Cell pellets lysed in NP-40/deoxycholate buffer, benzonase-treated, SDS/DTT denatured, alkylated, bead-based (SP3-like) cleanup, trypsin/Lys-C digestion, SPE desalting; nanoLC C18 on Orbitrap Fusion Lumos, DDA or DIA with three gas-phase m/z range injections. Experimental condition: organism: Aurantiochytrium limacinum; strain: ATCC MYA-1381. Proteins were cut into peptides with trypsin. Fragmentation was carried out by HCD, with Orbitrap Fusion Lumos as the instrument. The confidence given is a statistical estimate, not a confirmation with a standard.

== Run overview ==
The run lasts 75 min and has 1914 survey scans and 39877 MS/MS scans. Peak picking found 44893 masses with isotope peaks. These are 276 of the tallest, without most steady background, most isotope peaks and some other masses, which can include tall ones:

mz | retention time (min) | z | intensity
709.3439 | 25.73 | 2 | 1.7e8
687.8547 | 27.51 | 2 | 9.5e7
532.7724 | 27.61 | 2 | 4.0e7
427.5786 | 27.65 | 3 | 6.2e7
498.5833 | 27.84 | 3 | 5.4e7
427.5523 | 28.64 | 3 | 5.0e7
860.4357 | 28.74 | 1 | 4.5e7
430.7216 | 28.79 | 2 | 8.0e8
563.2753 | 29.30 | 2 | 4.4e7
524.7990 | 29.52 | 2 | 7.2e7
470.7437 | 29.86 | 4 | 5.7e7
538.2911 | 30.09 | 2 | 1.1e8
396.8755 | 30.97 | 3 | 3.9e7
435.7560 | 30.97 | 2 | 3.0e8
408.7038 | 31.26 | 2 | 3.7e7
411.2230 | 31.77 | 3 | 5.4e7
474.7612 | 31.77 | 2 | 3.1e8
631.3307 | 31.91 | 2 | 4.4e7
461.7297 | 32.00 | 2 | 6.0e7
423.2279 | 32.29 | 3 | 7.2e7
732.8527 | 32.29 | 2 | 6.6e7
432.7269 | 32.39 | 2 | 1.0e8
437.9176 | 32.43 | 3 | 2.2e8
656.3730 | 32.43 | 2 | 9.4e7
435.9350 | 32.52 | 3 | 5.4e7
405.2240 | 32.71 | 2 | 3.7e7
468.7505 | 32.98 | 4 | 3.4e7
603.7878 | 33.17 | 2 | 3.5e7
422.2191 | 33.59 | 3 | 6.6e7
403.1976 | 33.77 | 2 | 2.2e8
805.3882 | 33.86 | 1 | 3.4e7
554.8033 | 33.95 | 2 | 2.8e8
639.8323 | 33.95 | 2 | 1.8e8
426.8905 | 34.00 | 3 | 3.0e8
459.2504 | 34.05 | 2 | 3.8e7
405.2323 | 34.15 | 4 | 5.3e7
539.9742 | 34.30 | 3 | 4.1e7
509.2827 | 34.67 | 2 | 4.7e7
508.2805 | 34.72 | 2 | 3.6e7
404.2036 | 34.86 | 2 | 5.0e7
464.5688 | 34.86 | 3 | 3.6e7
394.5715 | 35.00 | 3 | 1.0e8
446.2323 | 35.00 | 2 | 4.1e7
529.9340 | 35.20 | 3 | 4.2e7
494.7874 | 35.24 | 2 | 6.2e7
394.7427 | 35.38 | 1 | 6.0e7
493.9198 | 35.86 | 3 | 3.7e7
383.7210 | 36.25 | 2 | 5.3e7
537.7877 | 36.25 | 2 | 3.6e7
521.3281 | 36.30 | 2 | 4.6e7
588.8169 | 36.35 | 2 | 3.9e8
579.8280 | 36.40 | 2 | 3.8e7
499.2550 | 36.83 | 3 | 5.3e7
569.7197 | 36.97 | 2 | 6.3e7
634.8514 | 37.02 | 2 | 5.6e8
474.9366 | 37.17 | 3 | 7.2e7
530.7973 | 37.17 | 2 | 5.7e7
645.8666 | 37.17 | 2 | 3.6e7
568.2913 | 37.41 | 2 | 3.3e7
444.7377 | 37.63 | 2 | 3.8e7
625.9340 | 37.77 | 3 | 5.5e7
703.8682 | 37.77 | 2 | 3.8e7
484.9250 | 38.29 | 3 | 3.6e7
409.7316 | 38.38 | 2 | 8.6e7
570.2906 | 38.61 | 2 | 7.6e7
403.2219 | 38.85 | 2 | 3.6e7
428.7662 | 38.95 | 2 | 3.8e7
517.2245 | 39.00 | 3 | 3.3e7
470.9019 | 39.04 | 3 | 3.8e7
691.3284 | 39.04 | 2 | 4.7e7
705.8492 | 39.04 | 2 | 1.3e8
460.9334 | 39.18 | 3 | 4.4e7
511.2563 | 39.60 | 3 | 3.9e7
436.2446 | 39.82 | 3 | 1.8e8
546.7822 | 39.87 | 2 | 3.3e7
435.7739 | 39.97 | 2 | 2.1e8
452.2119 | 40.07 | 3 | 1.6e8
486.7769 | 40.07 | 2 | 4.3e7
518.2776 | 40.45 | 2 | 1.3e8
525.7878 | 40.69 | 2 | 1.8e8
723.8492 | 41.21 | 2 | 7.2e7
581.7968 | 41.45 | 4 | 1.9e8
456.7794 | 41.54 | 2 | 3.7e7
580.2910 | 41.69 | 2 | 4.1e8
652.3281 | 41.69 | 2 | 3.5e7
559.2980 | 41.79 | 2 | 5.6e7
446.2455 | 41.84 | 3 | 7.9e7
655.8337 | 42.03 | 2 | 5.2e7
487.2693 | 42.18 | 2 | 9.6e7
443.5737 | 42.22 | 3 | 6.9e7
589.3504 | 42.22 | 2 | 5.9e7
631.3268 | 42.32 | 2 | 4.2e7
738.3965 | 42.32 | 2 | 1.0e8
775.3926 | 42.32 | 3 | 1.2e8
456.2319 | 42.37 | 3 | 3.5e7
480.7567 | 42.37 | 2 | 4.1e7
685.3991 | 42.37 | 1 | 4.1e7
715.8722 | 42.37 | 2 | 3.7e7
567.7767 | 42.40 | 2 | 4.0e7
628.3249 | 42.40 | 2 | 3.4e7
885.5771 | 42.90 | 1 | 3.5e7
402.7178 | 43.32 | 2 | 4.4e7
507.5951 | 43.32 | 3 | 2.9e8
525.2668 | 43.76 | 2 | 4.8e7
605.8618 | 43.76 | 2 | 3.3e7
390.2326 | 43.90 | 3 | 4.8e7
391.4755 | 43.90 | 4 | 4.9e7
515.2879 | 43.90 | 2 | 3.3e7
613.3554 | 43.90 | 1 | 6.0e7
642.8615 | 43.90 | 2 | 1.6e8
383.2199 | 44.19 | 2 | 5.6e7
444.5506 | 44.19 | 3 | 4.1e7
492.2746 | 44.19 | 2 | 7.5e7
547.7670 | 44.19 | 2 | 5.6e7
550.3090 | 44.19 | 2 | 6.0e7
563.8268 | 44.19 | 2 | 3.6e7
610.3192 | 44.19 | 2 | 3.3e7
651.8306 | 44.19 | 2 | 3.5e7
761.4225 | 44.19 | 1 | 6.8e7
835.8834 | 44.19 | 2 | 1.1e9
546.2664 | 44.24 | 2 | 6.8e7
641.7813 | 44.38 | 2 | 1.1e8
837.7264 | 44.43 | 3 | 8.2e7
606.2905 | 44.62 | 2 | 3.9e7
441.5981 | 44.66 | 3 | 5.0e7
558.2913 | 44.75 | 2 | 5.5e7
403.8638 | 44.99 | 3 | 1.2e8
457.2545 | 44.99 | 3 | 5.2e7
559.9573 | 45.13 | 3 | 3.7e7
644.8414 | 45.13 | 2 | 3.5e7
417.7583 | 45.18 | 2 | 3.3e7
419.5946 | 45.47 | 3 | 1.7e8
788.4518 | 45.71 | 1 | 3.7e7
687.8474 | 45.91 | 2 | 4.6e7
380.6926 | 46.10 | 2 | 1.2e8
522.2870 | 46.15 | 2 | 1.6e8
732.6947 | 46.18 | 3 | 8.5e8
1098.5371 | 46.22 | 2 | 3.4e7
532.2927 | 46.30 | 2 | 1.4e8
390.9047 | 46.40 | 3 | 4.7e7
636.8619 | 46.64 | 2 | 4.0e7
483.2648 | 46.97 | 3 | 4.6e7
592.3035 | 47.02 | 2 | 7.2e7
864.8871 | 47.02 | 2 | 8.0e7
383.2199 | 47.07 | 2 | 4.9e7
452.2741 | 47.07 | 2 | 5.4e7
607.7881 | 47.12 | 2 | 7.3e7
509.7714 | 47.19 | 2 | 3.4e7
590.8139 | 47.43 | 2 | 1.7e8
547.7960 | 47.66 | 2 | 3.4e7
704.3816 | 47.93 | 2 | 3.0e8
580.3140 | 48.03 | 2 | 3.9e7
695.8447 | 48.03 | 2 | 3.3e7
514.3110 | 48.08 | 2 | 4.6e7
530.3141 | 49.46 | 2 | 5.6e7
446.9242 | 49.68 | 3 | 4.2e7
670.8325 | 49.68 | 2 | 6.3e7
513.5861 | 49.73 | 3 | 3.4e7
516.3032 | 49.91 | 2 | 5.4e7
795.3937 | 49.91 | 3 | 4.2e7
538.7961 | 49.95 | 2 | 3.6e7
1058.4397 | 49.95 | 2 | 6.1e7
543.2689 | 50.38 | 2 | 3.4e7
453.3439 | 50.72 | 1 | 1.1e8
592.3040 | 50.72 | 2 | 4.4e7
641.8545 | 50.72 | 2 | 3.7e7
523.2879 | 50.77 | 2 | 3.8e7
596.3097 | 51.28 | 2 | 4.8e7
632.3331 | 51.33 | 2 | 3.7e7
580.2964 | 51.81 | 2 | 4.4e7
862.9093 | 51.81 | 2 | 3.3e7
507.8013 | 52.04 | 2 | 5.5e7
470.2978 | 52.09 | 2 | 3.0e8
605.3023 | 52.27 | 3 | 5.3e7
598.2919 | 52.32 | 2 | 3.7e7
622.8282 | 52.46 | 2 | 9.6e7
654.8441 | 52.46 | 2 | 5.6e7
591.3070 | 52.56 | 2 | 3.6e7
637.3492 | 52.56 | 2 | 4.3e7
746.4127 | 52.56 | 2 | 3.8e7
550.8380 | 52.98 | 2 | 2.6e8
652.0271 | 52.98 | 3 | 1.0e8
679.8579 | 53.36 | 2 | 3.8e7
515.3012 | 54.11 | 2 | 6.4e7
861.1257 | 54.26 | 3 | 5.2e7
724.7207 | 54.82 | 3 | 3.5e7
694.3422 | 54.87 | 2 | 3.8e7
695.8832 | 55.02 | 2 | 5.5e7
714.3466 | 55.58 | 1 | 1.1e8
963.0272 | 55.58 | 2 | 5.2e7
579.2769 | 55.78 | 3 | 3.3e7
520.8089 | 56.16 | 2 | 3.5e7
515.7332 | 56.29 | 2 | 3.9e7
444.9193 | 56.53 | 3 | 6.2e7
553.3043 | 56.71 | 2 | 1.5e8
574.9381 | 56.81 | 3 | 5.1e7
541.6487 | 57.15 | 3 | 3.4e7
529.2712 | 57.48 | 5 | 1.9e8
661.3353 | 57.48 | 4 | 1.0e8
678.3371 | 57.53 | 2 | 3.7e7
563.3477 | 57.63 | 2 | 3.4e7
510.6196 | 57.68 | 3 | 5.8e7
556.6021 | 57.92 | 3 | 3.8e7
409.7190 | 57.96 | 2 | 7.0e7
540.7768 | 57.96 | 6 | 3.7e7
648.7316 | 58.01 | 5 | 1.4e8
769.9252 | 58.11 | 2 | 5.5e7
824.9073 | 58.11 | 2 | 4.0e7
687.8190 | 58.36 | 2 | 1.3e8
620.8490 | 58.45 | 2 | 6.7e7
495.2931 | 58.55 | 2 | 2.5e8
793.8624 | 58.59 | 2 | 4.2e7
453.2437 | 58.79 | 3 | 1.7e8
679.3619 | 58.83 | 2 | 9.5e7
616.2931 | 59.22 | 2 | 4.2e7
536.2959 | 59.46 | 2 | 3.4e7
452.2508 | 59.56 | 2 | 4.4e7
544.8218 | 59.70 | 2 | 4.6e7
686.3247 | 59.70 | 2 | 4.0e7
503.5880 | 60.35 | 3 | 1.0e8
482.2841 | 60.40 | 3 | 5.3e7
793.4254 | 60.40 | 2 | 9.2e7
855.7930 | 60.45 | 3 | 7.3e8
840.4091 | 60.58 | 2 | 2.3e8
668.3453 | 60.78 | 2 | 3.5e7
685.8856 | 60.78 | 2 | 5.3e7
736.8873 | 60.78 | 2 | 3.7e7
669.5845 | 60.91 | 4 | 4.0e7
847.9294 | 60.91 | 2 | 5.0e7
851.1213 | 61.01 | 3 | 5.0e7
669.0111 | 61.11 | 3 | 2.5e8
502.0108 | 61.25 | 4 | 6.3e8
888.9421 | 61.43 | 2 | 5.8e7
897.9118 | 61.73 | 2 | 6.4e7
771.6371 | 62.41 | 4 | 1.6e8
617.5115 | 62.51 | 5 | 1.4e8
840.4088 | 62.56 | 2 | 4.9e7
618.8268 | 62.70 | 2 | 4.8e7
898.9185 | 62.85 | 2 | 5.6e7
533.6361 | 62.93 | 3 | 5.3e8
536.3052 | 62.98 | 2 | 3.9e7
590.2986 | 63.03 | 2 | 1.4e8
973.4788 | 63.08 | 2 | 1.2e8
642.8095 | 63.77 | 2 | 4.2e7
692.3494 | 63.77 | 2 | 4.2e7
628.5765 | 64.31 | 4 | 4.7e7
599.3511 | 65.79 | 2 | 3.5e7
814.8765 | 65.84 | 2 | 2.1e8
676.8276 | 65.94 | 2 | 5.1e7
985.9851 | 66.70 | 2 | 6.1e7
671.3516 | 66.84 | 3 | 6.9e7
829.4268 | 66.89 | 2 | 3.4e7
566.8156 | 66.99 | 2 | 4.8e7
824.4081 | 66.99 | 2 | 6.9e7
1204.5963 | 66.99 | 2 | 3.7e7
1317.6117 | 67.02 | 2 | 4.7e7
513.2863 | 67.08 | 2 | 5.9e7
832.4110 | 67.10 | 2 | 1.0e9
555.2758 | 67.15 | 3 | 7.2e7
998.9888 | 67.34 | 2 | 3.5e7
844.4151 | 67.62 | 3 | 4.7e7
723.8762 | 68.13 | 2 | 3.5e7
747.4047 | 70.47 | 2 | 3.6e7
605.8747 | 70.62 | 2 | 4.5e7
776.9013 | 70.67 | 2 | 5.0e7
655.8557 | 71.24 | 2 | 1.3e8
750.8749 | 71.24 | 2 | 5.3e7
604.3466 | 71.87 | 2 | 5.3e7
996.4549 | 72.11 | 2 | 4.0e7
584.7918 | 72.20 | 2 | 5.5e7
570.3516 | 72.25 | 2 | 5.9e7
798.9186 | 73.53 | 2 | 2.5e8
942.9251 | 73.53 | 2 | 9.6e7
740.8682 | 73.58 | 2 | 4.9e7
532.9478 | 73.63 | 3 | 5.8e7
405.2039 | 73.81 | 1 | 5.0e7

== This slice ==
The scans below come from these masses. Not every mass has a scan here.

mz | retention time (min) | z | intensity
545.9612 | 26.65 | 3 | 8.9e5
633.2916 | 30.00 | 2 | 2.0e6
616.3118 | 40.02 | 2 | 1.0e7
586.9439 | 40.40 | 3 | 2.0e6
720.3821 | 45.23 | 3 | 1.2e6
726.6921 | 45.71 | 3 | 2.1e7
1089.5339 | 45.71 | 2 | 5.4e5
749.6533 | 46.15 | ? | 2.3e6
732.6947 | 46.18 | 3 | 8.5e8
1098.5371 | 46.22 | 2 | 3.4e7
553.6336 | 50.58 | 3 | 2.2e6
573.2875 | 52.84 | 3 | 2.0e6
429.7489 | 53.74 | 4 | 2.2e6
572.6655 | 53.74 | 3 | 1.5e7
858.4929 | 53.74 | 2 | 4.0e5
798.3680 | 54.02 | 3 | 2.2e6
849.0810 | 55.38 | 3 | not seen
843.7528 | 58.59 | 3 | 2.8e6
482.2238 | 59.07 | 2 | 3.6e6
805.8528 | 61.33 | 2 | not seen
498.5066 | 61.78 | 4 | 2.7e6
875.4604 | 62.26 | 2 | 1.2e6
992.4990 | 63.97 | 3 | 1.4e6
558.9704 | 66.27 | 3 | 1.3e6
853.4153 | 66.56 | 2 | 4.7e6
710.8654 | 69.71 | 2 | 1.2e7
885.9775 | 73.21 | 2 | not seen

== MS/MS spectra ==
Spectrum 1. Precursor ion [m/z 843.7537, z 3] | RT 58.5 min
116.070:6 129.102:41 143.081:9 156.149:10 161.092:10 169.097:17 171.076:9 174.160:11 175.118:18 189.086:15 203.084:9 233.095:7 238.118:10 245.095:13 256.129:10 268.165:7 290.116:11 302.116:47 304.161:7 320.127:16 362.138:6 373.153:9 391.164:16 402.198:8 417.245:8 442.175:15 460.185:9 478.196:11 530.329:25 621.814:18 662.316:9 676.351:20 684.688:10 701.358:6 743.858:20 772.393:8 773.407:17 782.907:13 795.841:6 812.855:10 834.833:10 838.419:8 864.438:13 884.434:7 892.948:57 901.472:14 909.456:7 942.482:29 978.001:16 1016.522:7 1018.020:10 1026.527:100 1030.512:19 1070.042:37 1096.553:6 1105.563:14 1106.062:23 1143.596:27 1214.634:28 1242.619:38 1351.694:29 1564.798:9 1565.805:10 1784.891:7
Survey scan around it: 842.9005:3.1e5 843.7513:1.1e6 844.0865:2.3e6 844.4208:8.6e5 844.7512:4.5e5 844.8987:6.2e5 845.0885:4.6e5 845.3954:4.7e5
Peptide matches: {"STMASPAVGYGGVHALEQQDIIER": "99%"}
Assignments: 161.092 is a2; 169.097 is int PA; 171.076 is b2-18; 175.118 is y1; 189.086 is b2; 203.084 is int MA; 233.095 is int TM; 238.118 is int ASP-18; 256.129 is int ASP; 268.165 is int PAV; 290.116 is int MAS; 302.116 is b3-18; 304.161 is y2; 320.127 is b3; 373.153 is b4-18; 391.164 is b4; 417.245 is y3; 460.185 is b5-18; 478.196 is b5; 530.329 is y4; 676.351 is y11^2; 773.407 is y6; 782.907 is y14^2; 864.438 is y15^2; 892.948 is y16^2; 901.472 is y7; 942.482 is y17^2; 978.001 is y18^2; 1018.020 is y19-17^2; 1026.527 is y19^2; 1030.512 is y8; 1070.042 is y20^2; 1096.553 is y21-18^2; 1105.563 is y21^2; 1106.062 is y21^2 M+1; 1143.596 is y9; 1214.634 is y10; 1351.694 is y11; 1564.798 is y14; 1565.805 is y14 M+1; 1784.891 is y16

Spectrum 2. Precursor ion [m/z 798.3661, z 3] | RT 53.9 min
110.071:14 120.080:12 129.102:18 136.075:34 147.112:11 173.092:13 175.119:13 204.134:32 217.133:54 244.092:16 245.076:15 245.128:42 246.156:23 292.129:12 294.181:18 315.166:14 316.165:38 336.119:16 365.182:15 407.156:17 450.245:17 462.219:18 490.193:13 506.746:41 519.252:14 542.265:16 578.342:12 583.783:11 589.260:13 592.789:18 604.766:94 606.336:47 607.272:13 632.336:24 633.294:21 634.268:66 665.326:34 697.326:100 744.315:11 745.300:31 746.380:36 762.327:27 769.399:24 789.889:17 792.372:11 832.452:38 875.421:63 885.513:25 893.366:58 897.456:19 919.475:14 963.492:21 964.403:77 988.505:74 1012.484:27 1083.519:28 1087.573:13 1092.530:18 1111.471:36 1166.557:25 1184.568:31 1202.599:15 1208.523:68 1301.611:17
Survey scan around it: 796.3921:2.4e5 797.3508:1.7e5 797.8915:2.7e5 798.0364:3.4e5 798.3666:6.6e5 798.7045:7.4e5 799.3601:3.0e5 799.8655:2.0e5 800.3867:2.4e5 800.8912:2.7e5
Peptide matches: {"AGALHGVYQDATPFAMQGDEEGK at M+1": "99%"}
Assignments: 110.071 is imm H; 120.080 is imm F; 129.102 is y1-18; 136.075 is imm Y; 147.112 is y1; 173.092 is int AT; 204.134 is y2; 217.133 is int PF-28; 244.092 is int QD; 245.076 is int DE; 245.128 is int PF; 292.129 is int YQ; 315.166 is y3-18; 316.165 is int PFA; 407.156 is int YQD; 450.245 is b5; 462.219 is y4; 506.746 is b10^2; 542.265 is b11^2; 578.342 is a7; 583.783 is b12-18^2; 592.789 is b12^2; 604.766 is y11^2; 606.336 is b7; 634.268 is y6; 744.315 is y7-18; 745.300 is y7-17; 762.327 is y7; 769.399 is b8; 893.366 is y8; 897.456 is b9; 964.403 is y9; 1012.484 is b10; 1083.519 is b11; 1111.471 is y10; 1166.557 is b12-18; 1184.568 is b12; 1208.523 is y11

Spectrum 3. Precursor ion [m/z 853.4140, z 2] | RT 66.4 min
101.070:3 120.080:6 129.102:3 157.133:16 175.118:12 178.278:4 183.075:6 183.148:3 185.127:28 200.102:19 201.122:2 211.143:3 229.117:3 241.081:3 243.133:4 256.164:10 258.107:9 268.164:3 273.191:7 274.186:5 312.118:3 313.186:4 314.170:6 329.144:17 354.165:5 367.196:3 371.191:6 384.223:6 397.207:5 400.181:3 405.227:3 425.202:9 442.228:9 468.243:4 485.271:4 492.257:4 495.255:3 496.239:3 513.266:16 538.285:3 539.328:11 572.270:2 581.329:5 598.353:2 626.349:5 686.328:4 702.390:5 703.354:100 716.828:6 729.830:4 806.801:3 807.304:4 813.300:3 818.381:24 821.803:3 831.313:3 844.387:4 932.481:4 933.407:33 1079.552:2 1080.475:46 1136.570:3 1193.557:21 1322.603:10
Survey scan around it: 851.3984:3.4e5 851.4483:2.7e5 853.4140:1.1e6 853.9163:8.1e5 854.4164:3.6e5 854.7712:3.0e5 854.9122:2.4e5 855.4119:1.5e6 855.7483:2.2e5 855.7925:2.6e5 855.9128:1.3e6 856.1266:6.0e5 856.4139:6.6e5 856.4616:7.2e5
Peptide matches: {"ALAQELFDDPNSMVR": "99%"}
Assignments: 101.070 is imm Q; 120.080 is imm F; 157.133 is a2; 175.118 is y1; 185.127 is b2; 200.102 is int AQ; 243.133 is int EL; 256.164 is b3; 258.107 is int QE; 274.186 is y2; 313.186 is int LAQ; 329.144 is int AQE; 367.196 is b4-17; 371.191 is int QEL; 384.223 is b4; 405.227 is y3; 442.228 is int LAQE; 485.271 is a5; 492.257 is y4; 495.255 is b5-18; 496.239 is b5-17; 513.266 is b5; 598.353 is a6; 626.349 is b6; 686.328 is y6-17; 703.354 is y6; 716.828 is y12-18^2; 818.381 is y7; 933.407 is y8; 1080.475 is y9; 1193.557 is y10; 1322.603 is y11

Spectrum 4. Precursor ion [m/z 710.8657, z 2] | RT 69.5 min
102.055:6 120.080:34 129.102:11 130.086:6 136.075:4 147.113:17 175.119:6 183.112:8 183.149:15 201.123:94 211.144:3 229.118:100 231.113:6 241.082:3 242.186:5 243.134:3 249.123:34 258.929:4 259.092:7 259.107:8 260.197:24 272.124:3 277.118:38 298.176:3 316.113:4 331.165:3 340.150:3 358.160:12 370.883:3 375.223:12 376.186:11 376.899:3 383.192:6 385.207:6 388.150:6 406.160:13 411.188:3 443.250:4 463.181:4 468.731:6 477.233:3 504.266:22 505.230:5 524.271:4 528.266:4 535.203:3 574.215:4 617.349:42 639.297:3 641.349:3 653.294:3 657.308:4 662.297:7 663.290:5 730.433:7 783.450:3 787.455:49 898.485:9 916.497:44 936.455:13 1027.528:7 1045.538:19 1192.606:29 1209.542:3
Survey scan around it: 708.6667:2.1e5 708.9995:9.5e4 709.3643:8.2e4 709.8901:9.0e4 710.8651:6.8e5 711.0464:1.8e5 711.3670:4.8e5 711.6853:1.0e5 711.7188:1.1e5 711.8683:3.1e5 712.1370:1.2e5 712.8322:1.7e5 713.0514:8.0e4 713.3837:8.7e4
Peptide matches: unknown

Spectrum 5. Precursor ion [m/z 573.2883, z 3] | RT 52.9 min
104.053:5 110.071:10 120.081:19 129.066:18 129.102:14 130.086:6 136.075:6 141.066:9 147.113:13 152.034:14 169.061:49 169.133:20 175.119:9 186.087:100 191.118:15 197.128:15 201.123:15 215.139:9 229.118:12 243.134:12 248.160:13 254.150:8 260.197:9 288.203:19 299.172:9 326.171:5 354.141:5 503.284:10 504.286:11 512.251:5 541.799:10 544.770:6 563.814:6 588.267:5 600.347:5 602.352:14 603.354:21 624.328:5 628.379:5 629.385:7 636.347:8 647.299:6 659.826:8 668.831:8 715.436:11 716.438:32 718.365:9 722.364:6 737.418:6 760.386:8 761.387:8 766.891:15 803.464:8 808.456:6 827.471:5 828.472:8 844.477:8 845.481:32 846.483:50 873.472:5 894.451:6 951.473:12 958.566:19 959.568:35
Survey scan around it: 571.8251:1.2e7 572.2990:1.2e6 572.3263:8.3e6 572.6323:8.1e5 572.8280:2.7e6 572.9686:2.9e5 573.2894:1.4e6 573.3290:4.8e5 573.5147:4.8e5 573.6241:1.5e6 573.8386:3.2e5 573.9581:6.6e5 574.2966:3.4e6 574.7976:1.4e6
Peptide matches: {"GQPVEFDHAINYVTK": "99%"}
Assignments: 110.071 is imm H; 120.081 is imm F; 129.102 is y1-18; 130.086 is y1-17; 136.075 is imm Y; 147.113 is y1; 169.061 is b2-17; 186.087 is b2; 248.160 is y2; 299.172 is int AIN; 326.171 is int PVE; 588.267 is int PVEFD; 659.826 is y11-18^2; 668.831 is y11^2; 718.365 is y12^2; 737.418 is y6; 766.891 is y13^2; 808.456 is y7

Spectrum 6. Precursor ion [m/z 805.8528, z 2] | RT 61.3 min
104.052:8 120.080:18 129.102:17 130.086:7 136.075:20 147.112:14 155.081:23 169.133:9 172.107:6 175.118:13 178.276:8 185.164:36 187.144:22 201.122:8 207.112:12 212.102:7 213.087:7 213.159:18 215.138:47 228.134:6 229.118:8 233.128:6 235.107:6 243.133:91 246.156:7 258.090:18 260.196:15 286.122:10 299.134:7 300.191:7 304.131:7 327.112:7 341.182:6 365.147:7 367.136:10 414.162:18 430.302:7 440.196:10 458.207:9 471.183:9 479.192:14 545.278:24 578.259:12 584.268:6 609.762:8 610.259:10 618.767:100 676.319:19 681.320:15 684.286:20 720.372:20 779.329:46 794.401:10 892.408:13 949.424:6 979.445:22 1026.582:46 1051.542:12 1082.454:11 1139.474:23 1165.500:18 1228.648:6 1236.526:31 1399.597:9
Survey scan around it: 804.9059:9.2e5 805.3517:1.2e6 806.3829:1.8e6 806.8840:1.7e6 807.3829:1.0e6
Peptide matches: {"LEMPGCSLCMGNQAR at M+1": "99%"}
Assignments: 104.052 is imm M; 155.081 is int PG; 175.118 is y1; 201.122 is int SL; 215.138 is a2; 243.133 is b2; 246.156 is y2; 258.090 is int PGC; 286.122 is int MPG; 304.131 is int CSL; 458.207 is int PGCSL; 545.278 is y5; 609.762 is y12-18^2; 610.259 is y12-17^2; 618.767 is y12^2; 676.319 is y6; 684.286 is y13^2; 779.329 is y7; 892.408 is y8; 979.445 is y9; 1082.454 is y10; 1139.474 is y11; 1236.526 is y12

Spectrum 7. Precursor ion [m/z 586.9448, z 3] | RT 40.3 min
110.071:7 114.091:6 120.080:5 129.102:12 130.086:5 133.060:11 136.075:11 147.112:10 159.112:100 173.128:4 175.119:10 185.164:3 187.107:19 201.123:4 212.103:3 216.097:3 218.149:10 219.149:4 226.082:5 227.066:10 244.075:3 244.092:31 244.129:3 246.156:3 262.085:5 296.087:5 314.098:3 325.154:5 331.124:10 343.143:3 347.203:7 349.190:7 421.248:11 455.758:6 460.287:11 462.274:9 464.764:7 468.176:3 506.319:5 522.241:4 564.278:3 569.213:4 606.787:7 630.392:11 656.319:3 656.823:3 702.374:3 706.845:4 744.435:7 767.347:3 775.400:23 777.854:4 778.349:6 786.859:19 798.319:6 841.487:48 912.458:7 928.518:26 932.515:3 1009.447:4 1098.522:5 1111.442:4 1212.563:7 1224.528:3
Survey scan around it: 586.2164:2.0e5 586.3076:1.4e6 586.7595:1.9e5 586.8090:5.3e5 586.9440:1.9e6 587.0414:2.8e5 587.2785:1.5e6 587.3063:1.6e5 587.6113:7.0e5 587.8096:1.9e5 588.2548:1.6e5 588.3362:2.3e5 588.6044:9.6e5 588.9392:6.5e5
Peptide matches: {"SVGCTVNGEHPTDIMAK": "99%"}
Assignments: 110.071 is imm H; 129.102 is y1-18; 130.086 is y1-17; 147.112 is y1; 159.112 is a2; 187.107 is b2; 201.123 is y2-17; 218.149 is y2; 244.075 is int GCT-18; 244.129 is b3; 262.085 is int GCT; 349.190 is y3; 462.274 is y4; 606.787 is y11^2; 656.319 is y12^2; 656.823 is y12^2 M+1; 706.845 is y13^2; 775.400 is y7; 777.854 is y15-18^2; 778.349 is y15-17^2; 786.859 is y15^2; 912.458 is y8; 1098.522 is y10; 1212.563 is y11

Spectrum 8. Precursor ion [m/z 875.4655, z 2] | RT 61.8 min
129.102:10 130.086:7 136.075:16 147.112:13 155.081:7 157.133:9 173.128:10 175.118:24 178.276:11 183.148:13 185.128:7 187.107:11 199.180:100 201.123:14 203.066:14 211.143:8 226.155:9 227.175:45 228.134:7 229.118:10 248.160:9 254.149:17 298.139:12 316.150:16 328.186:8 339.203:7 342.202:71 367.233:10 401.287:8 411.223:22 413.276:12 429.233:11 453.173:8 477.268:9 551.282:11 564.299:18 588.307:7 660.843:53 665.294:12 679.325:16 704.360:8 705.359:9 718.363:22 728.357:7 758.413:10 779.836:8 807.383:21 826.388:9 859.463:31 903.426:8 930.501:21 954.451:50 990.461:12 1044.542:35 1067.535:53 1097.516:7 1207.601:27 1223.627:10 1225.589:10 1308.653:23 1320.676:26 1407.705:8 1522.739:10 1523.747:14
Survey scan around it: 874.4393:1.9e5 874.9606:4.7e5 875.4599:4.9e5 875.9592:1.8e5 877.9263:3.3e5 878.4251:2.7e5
Peptide matches: {"LIDSPGVLFQDSTQTK at M+1": "90%"}
Assignments: 129.102 is y1-18; 130.086 is y1-17; 147.112 is y1; 155.081 is int PG; 199.180 is a2; 201.123 is int ID-28; 203.066 is int DS; 227.175 is b2; 229.118 is int ID; 248.160 is y2; 254.149 is int PGV; 298.139 is int IDS-18; 316.150 is int IDS; 342.202 is b3; 367.233 is int PGVL; 411.223 is b4-18; 429.233 is b4; 477.268 is y4; 564.299 is y5; 660.843 is y12^2; 679.325 is y6; 704.360 is y13^2; 807.383 is y7; 954.451 is y8; 1067.535 is y9; 1223.627 is y11; 1320.676 is y12; 1407.705 is y13; 1522.739 is y14; 1523.747 is y14 M+1

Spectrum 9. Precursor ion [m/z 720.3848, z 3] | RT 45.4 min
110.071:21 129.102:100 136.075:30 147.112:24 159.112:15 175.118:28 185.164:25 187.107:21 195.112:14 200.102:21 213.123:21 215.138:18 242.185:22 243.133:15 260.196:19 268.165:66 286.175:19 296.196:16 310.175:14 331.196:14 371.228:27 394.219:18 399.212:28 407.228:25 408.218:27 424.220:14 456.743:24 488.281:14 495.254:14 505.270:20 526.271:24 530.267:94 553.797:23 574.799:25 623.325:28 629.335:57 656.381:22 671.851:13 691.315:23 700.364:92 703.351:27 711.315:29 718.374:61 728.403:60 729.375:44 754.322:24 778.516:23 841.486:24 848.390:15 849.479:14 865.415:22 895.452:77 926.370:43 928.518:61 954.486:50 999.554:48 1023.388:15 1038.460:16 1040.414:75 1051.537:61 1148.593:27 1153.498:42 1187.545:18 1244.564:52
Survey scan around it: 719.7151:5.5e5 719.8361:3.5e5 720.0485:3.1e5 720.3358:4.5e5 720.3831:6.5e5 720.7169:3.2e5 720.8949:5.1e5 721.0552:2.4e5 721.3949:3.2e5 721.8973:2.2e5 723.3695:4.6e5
Peptide matches: {"AGLKPVVIHGGGPQMNDELAR": "90%"}
Assignments: 110.071 is imm H; 175.118 is y1; 488.281 is y4; 656.381 is b14^2; 691.315 is y13^2; 778.516 is b8; 848.390 is y7; 895.452 is y17^2; 1187.545 is y11; 1244.564 is y12

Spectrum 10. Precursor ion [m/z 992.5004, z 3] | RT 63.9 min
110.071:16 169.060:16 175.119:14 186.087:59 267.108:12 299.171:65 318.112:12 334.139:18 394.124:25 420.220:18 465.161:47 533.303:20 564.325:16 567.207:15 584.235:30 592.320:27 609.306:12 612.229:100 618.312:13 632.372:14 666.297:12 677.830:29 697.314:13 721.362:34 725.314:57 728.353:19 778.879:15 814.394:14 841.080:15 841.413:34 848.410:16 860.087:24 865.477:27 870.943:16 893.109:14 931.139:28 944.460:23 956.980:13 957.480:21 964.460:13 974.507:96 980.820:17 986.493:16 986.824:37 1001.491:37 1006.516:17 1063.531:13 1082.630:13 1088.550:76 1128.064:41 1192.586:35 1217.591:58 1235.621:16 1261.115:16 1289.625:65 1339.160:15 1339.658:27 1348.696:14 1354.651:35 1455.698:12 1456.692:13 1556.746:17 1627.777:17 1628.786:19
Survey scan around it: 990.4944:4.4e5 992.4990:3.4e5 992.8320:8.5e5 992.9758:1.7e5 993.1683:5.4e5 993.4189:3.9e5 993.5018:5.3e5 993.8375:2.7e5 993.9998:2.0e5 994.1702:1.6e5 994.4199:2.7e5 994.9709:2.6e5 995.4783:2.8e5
Peptide matches: none found

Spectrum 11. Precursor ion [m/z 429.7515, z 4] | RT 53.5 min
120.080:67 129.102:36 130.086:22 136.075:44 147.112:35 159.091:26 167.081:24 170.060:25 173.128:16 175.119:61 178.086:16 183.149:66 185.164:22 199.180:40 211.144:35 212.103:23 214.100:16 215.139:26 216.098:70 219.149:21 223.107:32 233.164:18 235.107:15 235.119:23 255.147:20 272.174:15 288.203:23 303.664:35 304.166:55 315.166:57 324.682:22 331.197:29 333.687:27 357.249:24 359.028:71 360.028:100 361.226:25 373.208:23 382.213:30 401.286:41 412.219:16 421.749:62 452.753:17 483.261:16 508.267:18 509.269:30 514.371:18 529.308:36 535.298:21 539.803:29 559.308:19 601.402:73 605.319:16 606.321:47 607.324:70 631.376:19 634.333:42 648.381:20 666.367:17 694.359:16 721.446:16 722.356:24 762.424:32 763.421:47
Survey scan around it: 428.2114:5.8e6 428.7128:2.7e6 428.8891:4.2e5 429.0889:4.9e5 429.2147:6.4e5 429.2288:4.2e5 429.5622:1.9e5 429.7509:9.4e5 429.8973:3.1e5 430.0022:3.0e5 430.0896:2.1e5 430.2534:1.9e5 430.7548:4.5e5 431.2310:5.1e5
Peptide matches: {"TNVIPIIEDARHPLK": "90%"}
Assignments: 129.102 is y1-18; 130.086 is y1-17; 147.112 is y1; 216.098 is b2; 315.166 is b3; 357.249 is y3; 361.226 is y6^2; 483.261 is y8^2; 539.803 is y9^2; 721.446 is y6

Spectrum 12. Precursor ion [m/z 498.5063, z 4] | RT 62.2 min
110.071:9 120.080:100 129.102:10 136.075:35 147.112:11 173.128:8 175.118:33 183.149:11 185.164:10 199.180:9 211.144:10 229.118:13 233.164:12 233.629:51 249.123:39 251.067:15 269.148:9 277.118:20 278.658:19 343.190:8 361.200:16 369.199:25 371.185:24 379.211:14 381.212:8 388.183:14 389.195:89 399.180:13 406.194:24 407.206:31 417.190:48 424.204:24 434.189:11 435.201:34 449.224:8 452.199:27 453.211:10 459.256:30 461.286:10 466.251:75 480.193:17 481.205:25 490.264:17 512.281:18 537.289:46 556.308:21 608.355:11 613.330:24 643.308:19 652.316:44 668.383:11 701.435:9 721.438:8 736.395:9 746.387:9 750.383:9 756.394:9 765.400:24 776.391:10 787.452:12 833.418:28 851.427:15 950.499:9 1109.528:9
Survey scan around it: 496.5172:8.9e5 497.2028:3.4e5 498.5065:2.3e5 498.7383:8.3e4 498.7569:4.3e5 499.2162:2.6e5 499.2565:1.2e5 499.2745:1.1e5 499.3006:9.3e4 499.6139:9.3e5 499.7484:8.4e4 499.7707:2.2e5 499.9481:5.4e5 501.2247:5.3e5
Peptide matches: no reliable match

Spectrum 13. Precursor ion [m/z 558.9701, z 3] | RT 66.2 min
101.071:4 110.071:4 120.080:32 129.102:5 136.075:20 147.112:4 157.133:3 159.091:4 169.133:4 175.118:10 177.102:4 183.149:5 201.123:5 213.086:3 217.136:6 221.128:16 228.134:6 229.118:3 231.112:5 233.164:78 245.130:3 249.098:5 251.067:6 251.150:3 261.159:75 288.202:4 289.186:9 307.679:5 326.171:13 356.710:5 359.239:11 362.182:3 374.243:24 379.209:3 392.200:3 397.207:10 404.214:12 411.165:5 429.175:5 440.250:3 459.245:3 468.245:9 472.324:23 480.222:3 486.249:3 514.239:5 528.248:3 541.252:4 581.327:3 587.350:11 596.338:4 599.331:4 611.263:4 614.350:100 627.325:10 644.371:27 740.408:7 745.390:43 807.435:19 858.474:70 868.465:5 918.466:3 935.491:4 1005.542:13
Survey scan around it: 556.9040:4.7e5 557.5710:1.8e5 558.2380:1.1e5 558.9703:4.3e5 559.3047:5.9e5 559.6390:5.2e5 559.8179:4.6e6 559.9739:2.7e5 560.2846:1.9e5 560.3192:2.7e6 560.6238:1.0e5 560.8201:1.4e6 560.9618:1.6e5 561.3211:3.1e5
Peptide matches: {"TFQHLLQYGDLAVR[+14.0157]": "60%", "other": "40%"}
Assignments: 101.071 is imm Q; 110.071 is imm H; 120.080 is imm F; 136.075 is imm Y; 221.128 is a2; 231.112 is b2-18; 288.202 is y2; 359.239 is y3; 379.209 is int QHL; 459.245 is y8-18^2; 468.245 is y8^2; 472.324 is y4; 514.239 is b4; 587.350 is y5; 599.331 is a5; 627.325 is b5; 644.371 is y6; 740.408 is b6; 807.435 is y7; 868.465 is b7; 918.466 is y8-17; 935.491 is y8

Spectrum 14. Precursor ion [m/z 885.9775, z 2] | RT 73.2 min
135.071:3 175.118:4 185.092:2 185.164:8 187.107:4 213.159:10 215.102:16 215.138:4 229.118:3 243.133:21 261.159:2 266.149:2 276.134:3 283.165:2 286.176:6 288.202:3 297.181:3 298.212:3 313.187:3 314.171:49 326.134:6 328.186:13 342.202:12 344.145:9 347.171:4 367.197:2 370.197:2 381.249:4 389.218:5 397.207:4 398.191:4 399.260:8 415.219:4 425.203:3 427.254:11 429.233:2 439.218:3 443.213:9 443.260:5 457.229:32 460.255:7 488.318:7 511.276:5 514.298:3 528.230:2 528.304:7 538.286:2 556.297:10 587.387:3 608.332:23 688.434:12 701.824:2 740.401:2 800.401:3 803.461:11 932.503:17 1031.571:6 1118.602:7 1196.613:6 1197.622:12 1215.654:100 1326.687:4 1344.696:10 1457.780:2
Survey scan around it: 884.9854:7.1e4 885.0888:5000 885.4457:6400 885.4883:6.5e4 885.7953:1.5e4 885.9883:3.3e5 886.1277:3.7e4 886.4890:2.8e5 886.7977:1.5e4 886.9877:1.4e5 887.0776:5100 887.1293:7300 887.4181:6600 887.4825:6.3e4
Peptide matches: {"LFQALPDLELDAPGAAK at M+2": "55%", "other": "45%"}
Assignments: 261.159 is b2; 389.218 is b3; 443.260 is y5; 460.255 is b4; 514.298 is y6; 1196.613 is y12; 1197.622 is y12 M+1; 1326.687 is b12

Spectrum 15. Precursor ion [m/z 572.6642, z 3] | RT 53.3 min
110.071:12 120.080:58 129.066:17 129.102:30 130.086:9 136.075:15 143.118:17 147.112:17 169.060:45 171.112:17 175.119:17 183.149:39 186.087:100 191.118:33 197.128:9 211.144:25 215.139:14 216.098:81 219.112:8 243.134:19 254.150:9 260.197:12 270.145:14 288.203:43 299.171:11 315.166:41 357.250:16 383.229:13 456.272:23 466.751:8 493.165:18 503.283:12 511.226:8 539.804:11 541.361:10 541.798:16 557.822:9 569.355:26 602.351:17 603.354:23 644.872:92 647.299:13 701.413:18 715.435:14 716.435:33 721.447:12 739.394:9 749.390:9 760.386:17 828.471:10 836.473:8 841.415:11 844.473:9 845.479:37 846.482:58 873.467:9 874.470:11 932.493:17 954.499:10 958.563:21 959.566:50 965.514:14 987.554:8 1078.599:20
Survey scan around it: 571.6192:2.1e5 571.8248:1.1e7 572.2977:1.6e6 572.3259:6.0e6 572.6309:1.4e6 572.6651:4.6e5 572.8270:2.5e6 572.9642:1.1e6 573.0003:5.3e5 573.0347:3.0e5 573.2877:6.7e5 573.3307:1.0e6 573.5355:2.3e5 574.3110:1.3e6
Same neutral mass as scan 11, at another charge and at about the same time. The peaks in common include scan 11's b2, b3, y1, y3, y6 and y9^2.
Peptide matches: {"TNVIPIIEDARHPLK": "99%"}
Assignments: 110.071 is imm H; 129.102 is y1-18; 130.086 is y1-17; 147.112 is y1; 216.098 is b2; 260.197 is y2; 315.166 is b3; 357.250 is y3; 539.804 is y9^2; 644.872 is y11^2; 701.413 is y12^2; 721.447 is y6; 836.473 is y7; 965.514 is y8; 1078.599 is y9

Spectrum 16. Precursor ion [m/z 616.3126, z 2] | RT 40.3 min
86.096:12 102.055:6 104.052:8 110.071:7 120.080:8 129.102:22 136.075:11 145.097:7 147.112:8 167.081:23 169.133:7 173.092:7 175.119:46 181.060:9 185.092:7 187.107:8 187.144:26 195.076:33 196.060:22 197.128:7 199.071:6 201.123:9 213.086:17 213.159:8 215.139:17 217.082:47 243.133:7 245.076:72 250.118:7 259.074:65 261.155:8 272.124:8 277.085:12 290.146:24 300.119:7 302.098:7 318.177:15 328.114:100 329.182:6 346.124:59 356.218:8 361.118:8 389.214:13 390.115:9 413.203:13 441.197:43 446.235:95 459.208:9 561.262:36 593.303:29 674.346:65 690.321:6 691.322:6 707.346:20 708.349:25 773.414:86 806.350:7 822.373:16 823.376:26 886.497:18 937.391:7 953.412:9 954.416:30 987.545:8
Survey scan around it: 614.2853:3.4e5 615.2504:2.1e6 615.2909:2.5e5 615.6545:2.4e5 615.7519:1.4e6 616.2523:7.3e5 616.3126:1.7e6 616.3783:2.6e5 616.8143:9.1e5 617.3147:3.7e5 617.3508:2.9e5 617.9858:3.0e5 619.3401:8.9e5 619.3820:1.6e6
Peptide matches: no peptide assigned

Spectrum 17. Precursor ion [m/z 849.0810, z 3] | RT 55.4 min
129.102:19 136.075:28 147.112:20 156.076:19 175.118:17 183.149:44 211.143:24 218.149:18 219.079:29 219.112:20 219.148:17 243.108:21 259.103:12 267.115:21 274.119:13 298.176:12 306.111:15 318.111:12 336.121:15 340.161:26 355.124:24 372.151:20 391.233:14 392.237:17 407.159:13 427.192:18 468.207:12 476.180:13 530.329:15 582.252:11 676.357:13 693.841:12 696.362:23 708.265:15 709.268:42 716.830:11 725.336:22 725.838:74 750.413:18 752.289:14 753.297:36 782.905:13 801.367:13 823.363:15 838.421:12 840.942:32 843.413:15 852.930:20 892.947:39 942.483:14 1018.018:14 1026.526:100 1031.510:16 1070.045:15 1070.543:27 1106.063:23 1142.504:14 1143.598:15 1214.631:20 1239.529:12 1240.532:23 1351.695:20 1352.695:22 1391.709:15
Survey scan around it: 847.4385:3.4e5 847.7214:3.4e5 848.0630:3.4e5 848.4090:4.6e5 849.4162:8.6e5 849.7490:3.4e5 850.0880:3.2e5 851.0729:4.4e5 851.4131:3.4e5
Compared with scan 1, the neutral mass is about 15.98 Da heavier. Shared peaks include scan 1's y10, y11, y11^2, y14^2, y16^2, y17^2, y19^2 and y20^2.
Peptide matches: {"STM[+15.9949]ASPAVGYGGVHALEQQDIIER": "90%"}
Assignments: 136.075 is imm Y; 175.118 is y1; 306.111 is int M[+15.9949]AS; 318.111 is b3-18; 336.121 is b3; 372.151 is int QQD; 407.159 is b4; 476.180 is b5-18; 530.329 is y4; 676.357 is y11^2; 782.905 is y14^2; 843.413 is precursor-17^3; 892.947 is y16^2; 942.483 is y17^2; 1018.018 is y19-17^2; 1026.526 is y19^2; 1070.045 is y20^2; 1070.543 is y20^2 M+1; 1143.598 is y9; 1214.631 is y10; 1351.695 is y11; 1352.695 is y11 M+1

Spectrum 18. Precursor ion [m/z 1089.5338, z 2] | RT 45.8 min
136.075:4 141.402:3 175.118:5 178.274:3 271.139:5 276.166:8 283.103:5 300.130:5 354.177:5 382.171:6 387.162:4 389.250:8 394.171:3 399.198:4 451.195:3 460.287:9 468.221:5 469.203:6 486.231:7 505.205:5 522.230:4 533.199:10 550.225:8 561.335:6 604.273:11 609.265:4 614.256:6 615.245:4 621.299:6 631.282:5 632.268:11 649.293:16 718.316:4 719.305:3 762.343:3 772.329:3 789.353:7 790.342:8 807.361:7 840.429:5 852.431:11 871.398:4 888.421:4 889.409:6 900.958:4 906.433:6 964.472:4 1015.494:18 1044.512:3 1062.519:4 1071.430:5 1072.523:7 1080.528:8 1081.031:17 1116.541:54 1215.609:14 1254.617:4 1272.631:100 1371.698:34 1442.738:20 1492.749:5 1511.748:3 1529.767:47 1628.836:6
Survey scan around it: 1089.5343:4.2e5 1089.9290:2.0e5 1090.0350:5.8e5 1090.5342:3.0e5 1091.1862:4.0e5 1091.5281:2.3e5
Peptide matches: {"YSQGNVSAVGVTYD[-18.0106]GHTALTR": "85%", "other": "15%"}
Assignments: 136.075 is imm Y; 175.118 is y1; 271.139 is int GNV; 276.166 is y2; 300.130 is int QGN; 387.162 is int SQGN; 389.250 is y3; 399.198 is int QGNV; 460.287 is y4; 522.230 is a5; 533.199 is b5-17; 550.225 is b5; 561.335 is y5; 621.299 is a6; 631.282 is b6-18; 632.268 is b6-17; 649.293 is b6; 718.316 is b7-18; 719.305 is b7-17; 789.353 is b8-18; 790.342 is b8-17; 807.361 is b8; 852.431 is y8; 888.421 is b9-18; 889.409 is b9-17; 906.433 is b9; 1015.494 is y9; 1044.512 is b11-18; 1062.519 is b11; 1080.528 is precursor-18^2; 1081.031 is precursor-18^2 M+1; 1116.541 is y10; 1215.609 is y11; 1254.617 is y12-18; 1272.631 is y12; 1371.698 is y13; 1442.738 is y14; 1511.748 is y15-18; 1529.767 is y15; 1628.836 is y16

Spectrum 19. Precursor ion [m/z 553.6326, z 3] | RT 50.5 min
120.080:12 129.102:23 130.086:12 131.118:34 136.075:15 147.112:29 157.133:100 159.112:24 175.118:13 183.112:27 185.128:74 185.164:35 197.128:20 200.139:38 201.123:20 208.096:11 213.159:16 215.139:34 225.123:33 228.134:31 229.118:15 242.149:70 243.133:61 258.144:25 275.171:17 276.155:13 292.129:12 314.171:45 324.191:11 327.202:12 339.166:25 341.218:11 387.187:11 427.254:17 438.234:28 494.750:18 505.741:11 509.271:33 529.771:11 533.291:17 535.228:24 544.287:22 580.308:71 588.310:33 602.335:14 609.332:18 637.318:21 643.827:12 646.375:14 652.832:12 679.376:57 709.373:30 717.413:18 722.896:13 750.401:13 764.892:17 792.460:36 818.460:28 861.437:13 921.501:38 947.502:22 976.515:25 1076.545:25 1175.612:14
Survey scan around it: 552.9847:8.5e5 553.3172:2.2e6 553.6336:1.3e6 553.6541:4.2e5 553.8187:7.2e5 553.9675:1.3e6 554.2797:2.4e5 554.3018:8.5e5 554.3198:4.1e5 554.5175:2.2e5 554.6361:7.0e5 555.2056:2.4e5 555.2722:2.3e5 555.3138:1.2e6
Peptide matches: {"LQLEVEETALKQ[+0.9840]EK": "99%"}
Assignments: 129.102 is y1-18; 130.086 is y1-17; 147.112 is y1; 225.123 is b2-17; 242.149 is b2; 258.144 is y2-18; 276.155 is y2; 387.187 is y3-18; 529.771 is y9-18^2; 533.291 is y4; 588.310 is y10^2; 643.827 is y11-18^2; 646.375 is y5; 652.832 is y11^2; 709.373 is y12^2; 717.413 is y6; 764.892 is y13-17^2; 818.460 is y7; 947.502 is y8; 1076.545 is y9; 1175.612 is y10

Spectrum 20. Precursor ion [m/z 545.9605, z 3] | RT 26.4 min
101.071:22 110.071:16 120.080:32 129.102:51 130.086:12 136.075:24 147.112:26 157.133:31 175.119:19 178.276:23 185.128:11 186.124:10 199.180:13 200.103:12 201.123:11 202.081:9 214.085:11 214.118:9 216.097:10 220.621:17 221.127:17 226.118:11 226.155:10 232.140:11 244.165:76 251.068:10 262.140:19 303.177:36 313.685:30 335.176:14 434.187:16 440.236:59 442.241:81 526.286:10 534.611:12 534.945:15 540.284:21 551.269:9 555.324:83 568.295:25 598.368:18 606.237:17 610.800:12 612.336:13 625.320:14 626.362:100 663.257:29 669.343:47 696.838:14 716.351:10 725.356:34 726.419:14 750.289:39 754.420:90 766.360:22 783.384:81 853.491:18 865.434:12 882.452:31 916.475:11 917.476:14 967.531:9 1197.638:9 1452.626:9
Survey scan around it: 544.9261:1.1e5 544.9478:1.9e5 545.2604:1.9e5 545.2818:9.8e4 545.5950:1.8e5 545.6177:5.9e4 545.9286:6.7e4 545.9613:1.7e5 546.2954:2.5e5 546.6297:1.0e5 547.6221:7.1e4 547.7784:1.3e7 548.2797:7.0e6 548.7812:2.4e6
Peptide matches: {"RVADIAQVNTQHAGR": "99%"}
Assignments: 101.071 is imm Q; 110.071 is imm H; 120.080 is b2-17^2; 157.133 is int IA-28; 175.119 is y1; 185.128 is int IA; 186.124 is int VN-28; 200.103 is int AQ; 214.118 is int VN; 216.097 is int NT; 220.621 is y4^2; 232.140 is y2; 303.177 is y3; 313.685 is b6^2; 335.176 is y6^2; 440.236 is y4; 442.241 is b4; 540.284 is precursor-17^3; 551.269 is y5-17; 555.324 is b5; 568.295 is y5; 598.368 is a6; 626.362 is b6; 669.343 is y6; 754.420 is b7; 766.360 is y7-17; 783.384 is y7; 853.491 is b8; 865.434 is y8-17; 882.452 is y8; 967.531 is b9

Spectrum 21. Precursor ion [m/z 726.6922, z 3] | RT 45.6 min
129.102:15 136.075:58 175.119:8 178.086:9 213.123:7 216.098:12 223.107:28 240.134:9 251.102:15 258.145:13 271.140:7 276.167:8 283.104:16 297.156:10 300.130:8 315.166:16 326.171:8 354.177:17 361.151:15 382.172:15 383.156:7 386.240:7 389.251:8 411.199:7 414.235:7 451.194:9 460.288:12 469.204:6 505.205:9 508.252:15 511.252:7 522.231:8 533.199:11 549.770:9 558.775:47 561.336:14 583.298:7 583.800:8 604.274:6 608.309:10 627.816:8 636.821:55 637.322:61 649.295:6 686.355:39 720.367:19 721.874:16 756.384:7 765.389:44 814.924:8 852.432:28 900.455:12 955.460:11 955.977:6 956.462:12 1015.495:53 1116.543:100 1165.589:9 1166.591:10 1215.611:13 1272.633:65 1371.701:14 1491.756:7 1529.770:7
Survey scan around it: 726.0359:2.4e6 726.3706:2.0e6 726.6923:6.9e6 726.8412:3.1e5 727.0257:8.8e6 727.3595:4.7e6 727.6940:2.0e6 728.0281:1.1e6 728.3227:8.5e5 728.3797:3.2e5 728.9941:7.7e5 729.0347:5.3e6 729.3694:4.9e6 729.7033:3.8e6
Same neutral mass as scan 18, at another charge and at about the same time. Recurring here: scan 18's y5, y8, y9, y10, y11, y12, y13 and y15.
Peptide matches: {"YSQGNVSAVGVTYD[-18.0106]GHTALTR": "85%", "other": "15%"}
Assignments: 136.075 is imm Y; 175.119 is y1; 216.098 is int SQ; 223.107 is a2; 240.134 is int VSA-18; 251.102 is b2; 258.145 is int VSA; 271.140 is int GNV; 276.167 is y2; 300.130 is int QGN; 315.166 is int SAVG; 361.151 is b3-18; 389.251 is y3; 460.288 is y4; 508.252 is y9^2; 533.199 is b5-17; 549.770 is y10-18^2; 558.775 is y10^2; 561.336 is y5; 608.309 is y11^2; 627.816 is y12-18^2; 636.821 is y12^2; 637.322 is y12^2 M+1; 649.295 is b6; 686.355 is y13^2; 721.874 is y14^2; 756.384 is y15-18^2; 765.389 is y15^2; 814.924 is y16^2; 852.432 is y8; 900.455 is y18^2; 955.977 is y19-17^2; 1015.495 is y9; 1116.543 is y10; 1215.611 is y11; 1272.633 is y12; 1371.701 is y13; 1529.770 is y15

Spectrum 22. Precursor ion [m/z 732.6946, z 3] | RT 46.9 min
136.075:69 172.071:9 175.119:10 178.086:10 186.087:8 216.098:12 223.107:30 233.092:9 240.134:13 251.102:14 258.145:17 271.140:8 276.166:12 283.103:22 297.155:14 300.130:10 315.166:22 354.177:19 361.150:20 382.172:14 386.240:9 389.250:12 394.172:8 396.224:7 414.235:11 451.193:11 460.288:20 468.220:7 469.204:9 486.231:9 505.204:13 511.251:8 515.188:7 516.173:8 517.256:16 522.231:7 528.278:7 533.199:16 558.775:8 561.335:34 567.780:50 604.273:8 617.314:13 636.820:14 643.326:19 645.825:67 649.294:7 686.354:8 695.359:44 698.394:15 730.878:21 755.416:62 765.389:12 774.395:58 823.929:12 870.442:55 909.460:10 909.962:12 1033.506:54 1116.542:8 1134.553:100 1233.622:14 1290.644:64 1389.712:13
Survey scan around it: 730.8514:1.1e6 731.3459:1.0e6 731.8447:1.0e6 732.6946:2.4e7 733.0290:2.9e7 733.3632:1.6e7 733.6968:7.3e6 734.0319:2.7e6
Compared with scan 21, this peptide measures about 18.01 Da heavier. Recurring here: scan 21's b2, b6, y1, y2, y3, y4 and y5. Moved by the same mass, divided by the ion's charge: that scan's y8 to 870.442, y9 to 1033.506, y9^2 to 517.256, y10 to 1134.553, y10^2 to 567.780.
Peptide matches: {"YSQGNVSAVGVTYDGHTALTR": "99%"}
Assignments: 136.075 is imm Y; 172.071 is int GN; 175.119 is y1; 186.087 is int QG; 216.098 is int SQ; 223.107 is a2; 233.092 is b2-18; 240.134 is int VSA-18; 251.102 is b2; 258.145 is int VSA; 271.140 is int GNV; 276.166 is y2; 300.130 is int QGN; 315.166 is int SAVG; 361.150 is b3-18; 389.250 is y3; 460.288 is y4; 517.256 is y9^2; 533.199 is b5-17; 558.775 is y10-18^2; 561.335 is y5; 567.780 is y10^2; 617.314 is y11^2; 636.820 is y12-18^2; 645.825 is y12^2; 649.294 is b6; 686.354 is y13-18^2; 695.359 is y13^2; 698.394 is y6; 730.878 is y14^2; 755.416 is y7; 765.389 is y15-18^2; 774.395 is y15^2; 823.929 is y16^2; 870.442 is y8; 909.460 is y18^2; 909.962 is y18^2 M+1; 1033.506 is y9; 1116.542 is y10-18; 1134.553 is y10; 1233.622 is y11; 1290.644 is y12; 1389.712 is y13

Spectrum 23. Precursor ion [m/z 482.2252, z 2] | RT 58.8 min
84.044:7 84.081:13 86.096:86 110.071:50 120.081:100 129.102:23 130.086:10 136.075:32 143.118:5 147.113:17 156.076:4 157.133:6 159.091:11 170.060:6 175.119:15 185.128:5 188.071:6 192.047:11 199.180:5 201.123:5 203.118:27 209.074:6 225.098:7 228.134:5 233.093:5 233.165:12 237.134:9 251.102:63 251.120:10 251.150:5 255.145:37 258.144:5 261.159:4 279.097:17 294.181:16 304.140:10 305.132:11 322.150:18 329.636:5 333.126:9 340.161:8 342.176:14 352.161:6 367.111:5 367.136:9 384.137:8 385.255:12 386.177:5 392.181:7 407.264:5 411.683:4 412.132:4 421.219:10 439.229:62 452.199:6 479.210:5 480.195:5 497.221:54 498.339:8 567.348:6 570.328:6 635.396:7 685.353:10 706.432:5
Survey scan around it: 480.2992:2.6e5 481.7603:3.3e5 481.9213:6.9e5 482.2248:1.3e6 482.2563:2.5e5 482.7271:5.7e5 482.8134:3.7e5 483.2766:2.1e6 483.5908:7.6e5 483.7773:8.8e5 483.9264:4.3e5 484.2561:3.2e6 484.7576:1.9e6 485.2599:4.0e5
Peptide matches: {"DYDYLFK": "85%", "other": "15%"}
Assignments: 84.081 is imm K-17; 86.096 is imm L/I; 120.081 is imm F; 129.102 is y1-18; 130.086 is y1-17; 136.075 is imm Y; 147.113 is y1; 251.102 is a2; 279.097 is b2; 294.181 is y2; 392.181 is int DYL; 407.264 is y3; 570.328 is y4; 685.353 is y5

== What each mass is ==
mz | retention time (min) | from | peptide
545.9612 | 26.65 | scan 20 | RVADIAQVNTQHAGR
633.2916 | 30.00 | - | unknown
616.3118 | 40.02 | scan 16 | unknown
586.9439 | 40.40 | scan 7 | SVGCTVNGEHPTDIMAK
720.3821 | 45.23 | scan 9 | AGLKPVVIHGGGPQMNDELAR
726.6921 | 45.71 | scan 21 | YSQGNVSAVGVTYD[-18.0106]GHTALTR
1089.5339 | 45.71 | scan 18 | YSQGNVSAVGVTYD[-18.0106]GHTALTR
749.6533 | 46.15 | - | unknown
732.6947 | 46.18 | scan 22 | YSQGNVSAVGVTYDGHTALTR
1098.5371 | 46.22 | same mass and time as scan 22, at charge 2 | YSQGNVSAVGVTYDGHTALTR
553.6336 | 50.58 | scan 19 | LQLEVEETALKQ[+0.9840]EK
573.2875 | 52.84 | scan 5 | GQPVEFDHAINYVTK
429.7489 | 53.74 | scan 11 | TNVIPIIEDARHPLK
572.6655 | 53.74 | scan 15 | TNVIPIIEDARHPLK
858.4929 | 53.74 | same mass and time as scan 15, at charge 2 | TNVIPIIEDARHPLK
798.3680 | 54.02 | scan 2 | AGALHGVYQDATPFAMQGDEEGK at M+1
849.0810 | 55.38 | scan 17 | STM[+15.9949]ASPAVGYGGVHALEQQDIIER
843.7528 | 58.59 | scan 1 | STMASPAVGYGGVHALEQQDIIER
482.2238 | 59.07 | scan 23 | DYDYLFK
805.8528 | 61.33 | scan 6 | LEMPGCSLCMGNQAR at M+1
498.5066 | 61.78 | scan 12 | unknown
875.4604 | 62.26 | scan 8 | LIDSPGVLFQDSTQTK at M+1
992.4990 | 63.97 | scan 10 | unknown
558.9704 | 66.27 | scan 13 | TFQHLLQYGDLAVR[+14.0157] (uncertain)
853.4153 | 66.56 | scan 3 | ALAQELFDDPNSMVR
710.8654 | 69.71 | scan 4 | unknown
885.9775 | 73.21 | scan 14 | LFQALPDLELDAPGAAK at M+2 (uncertain)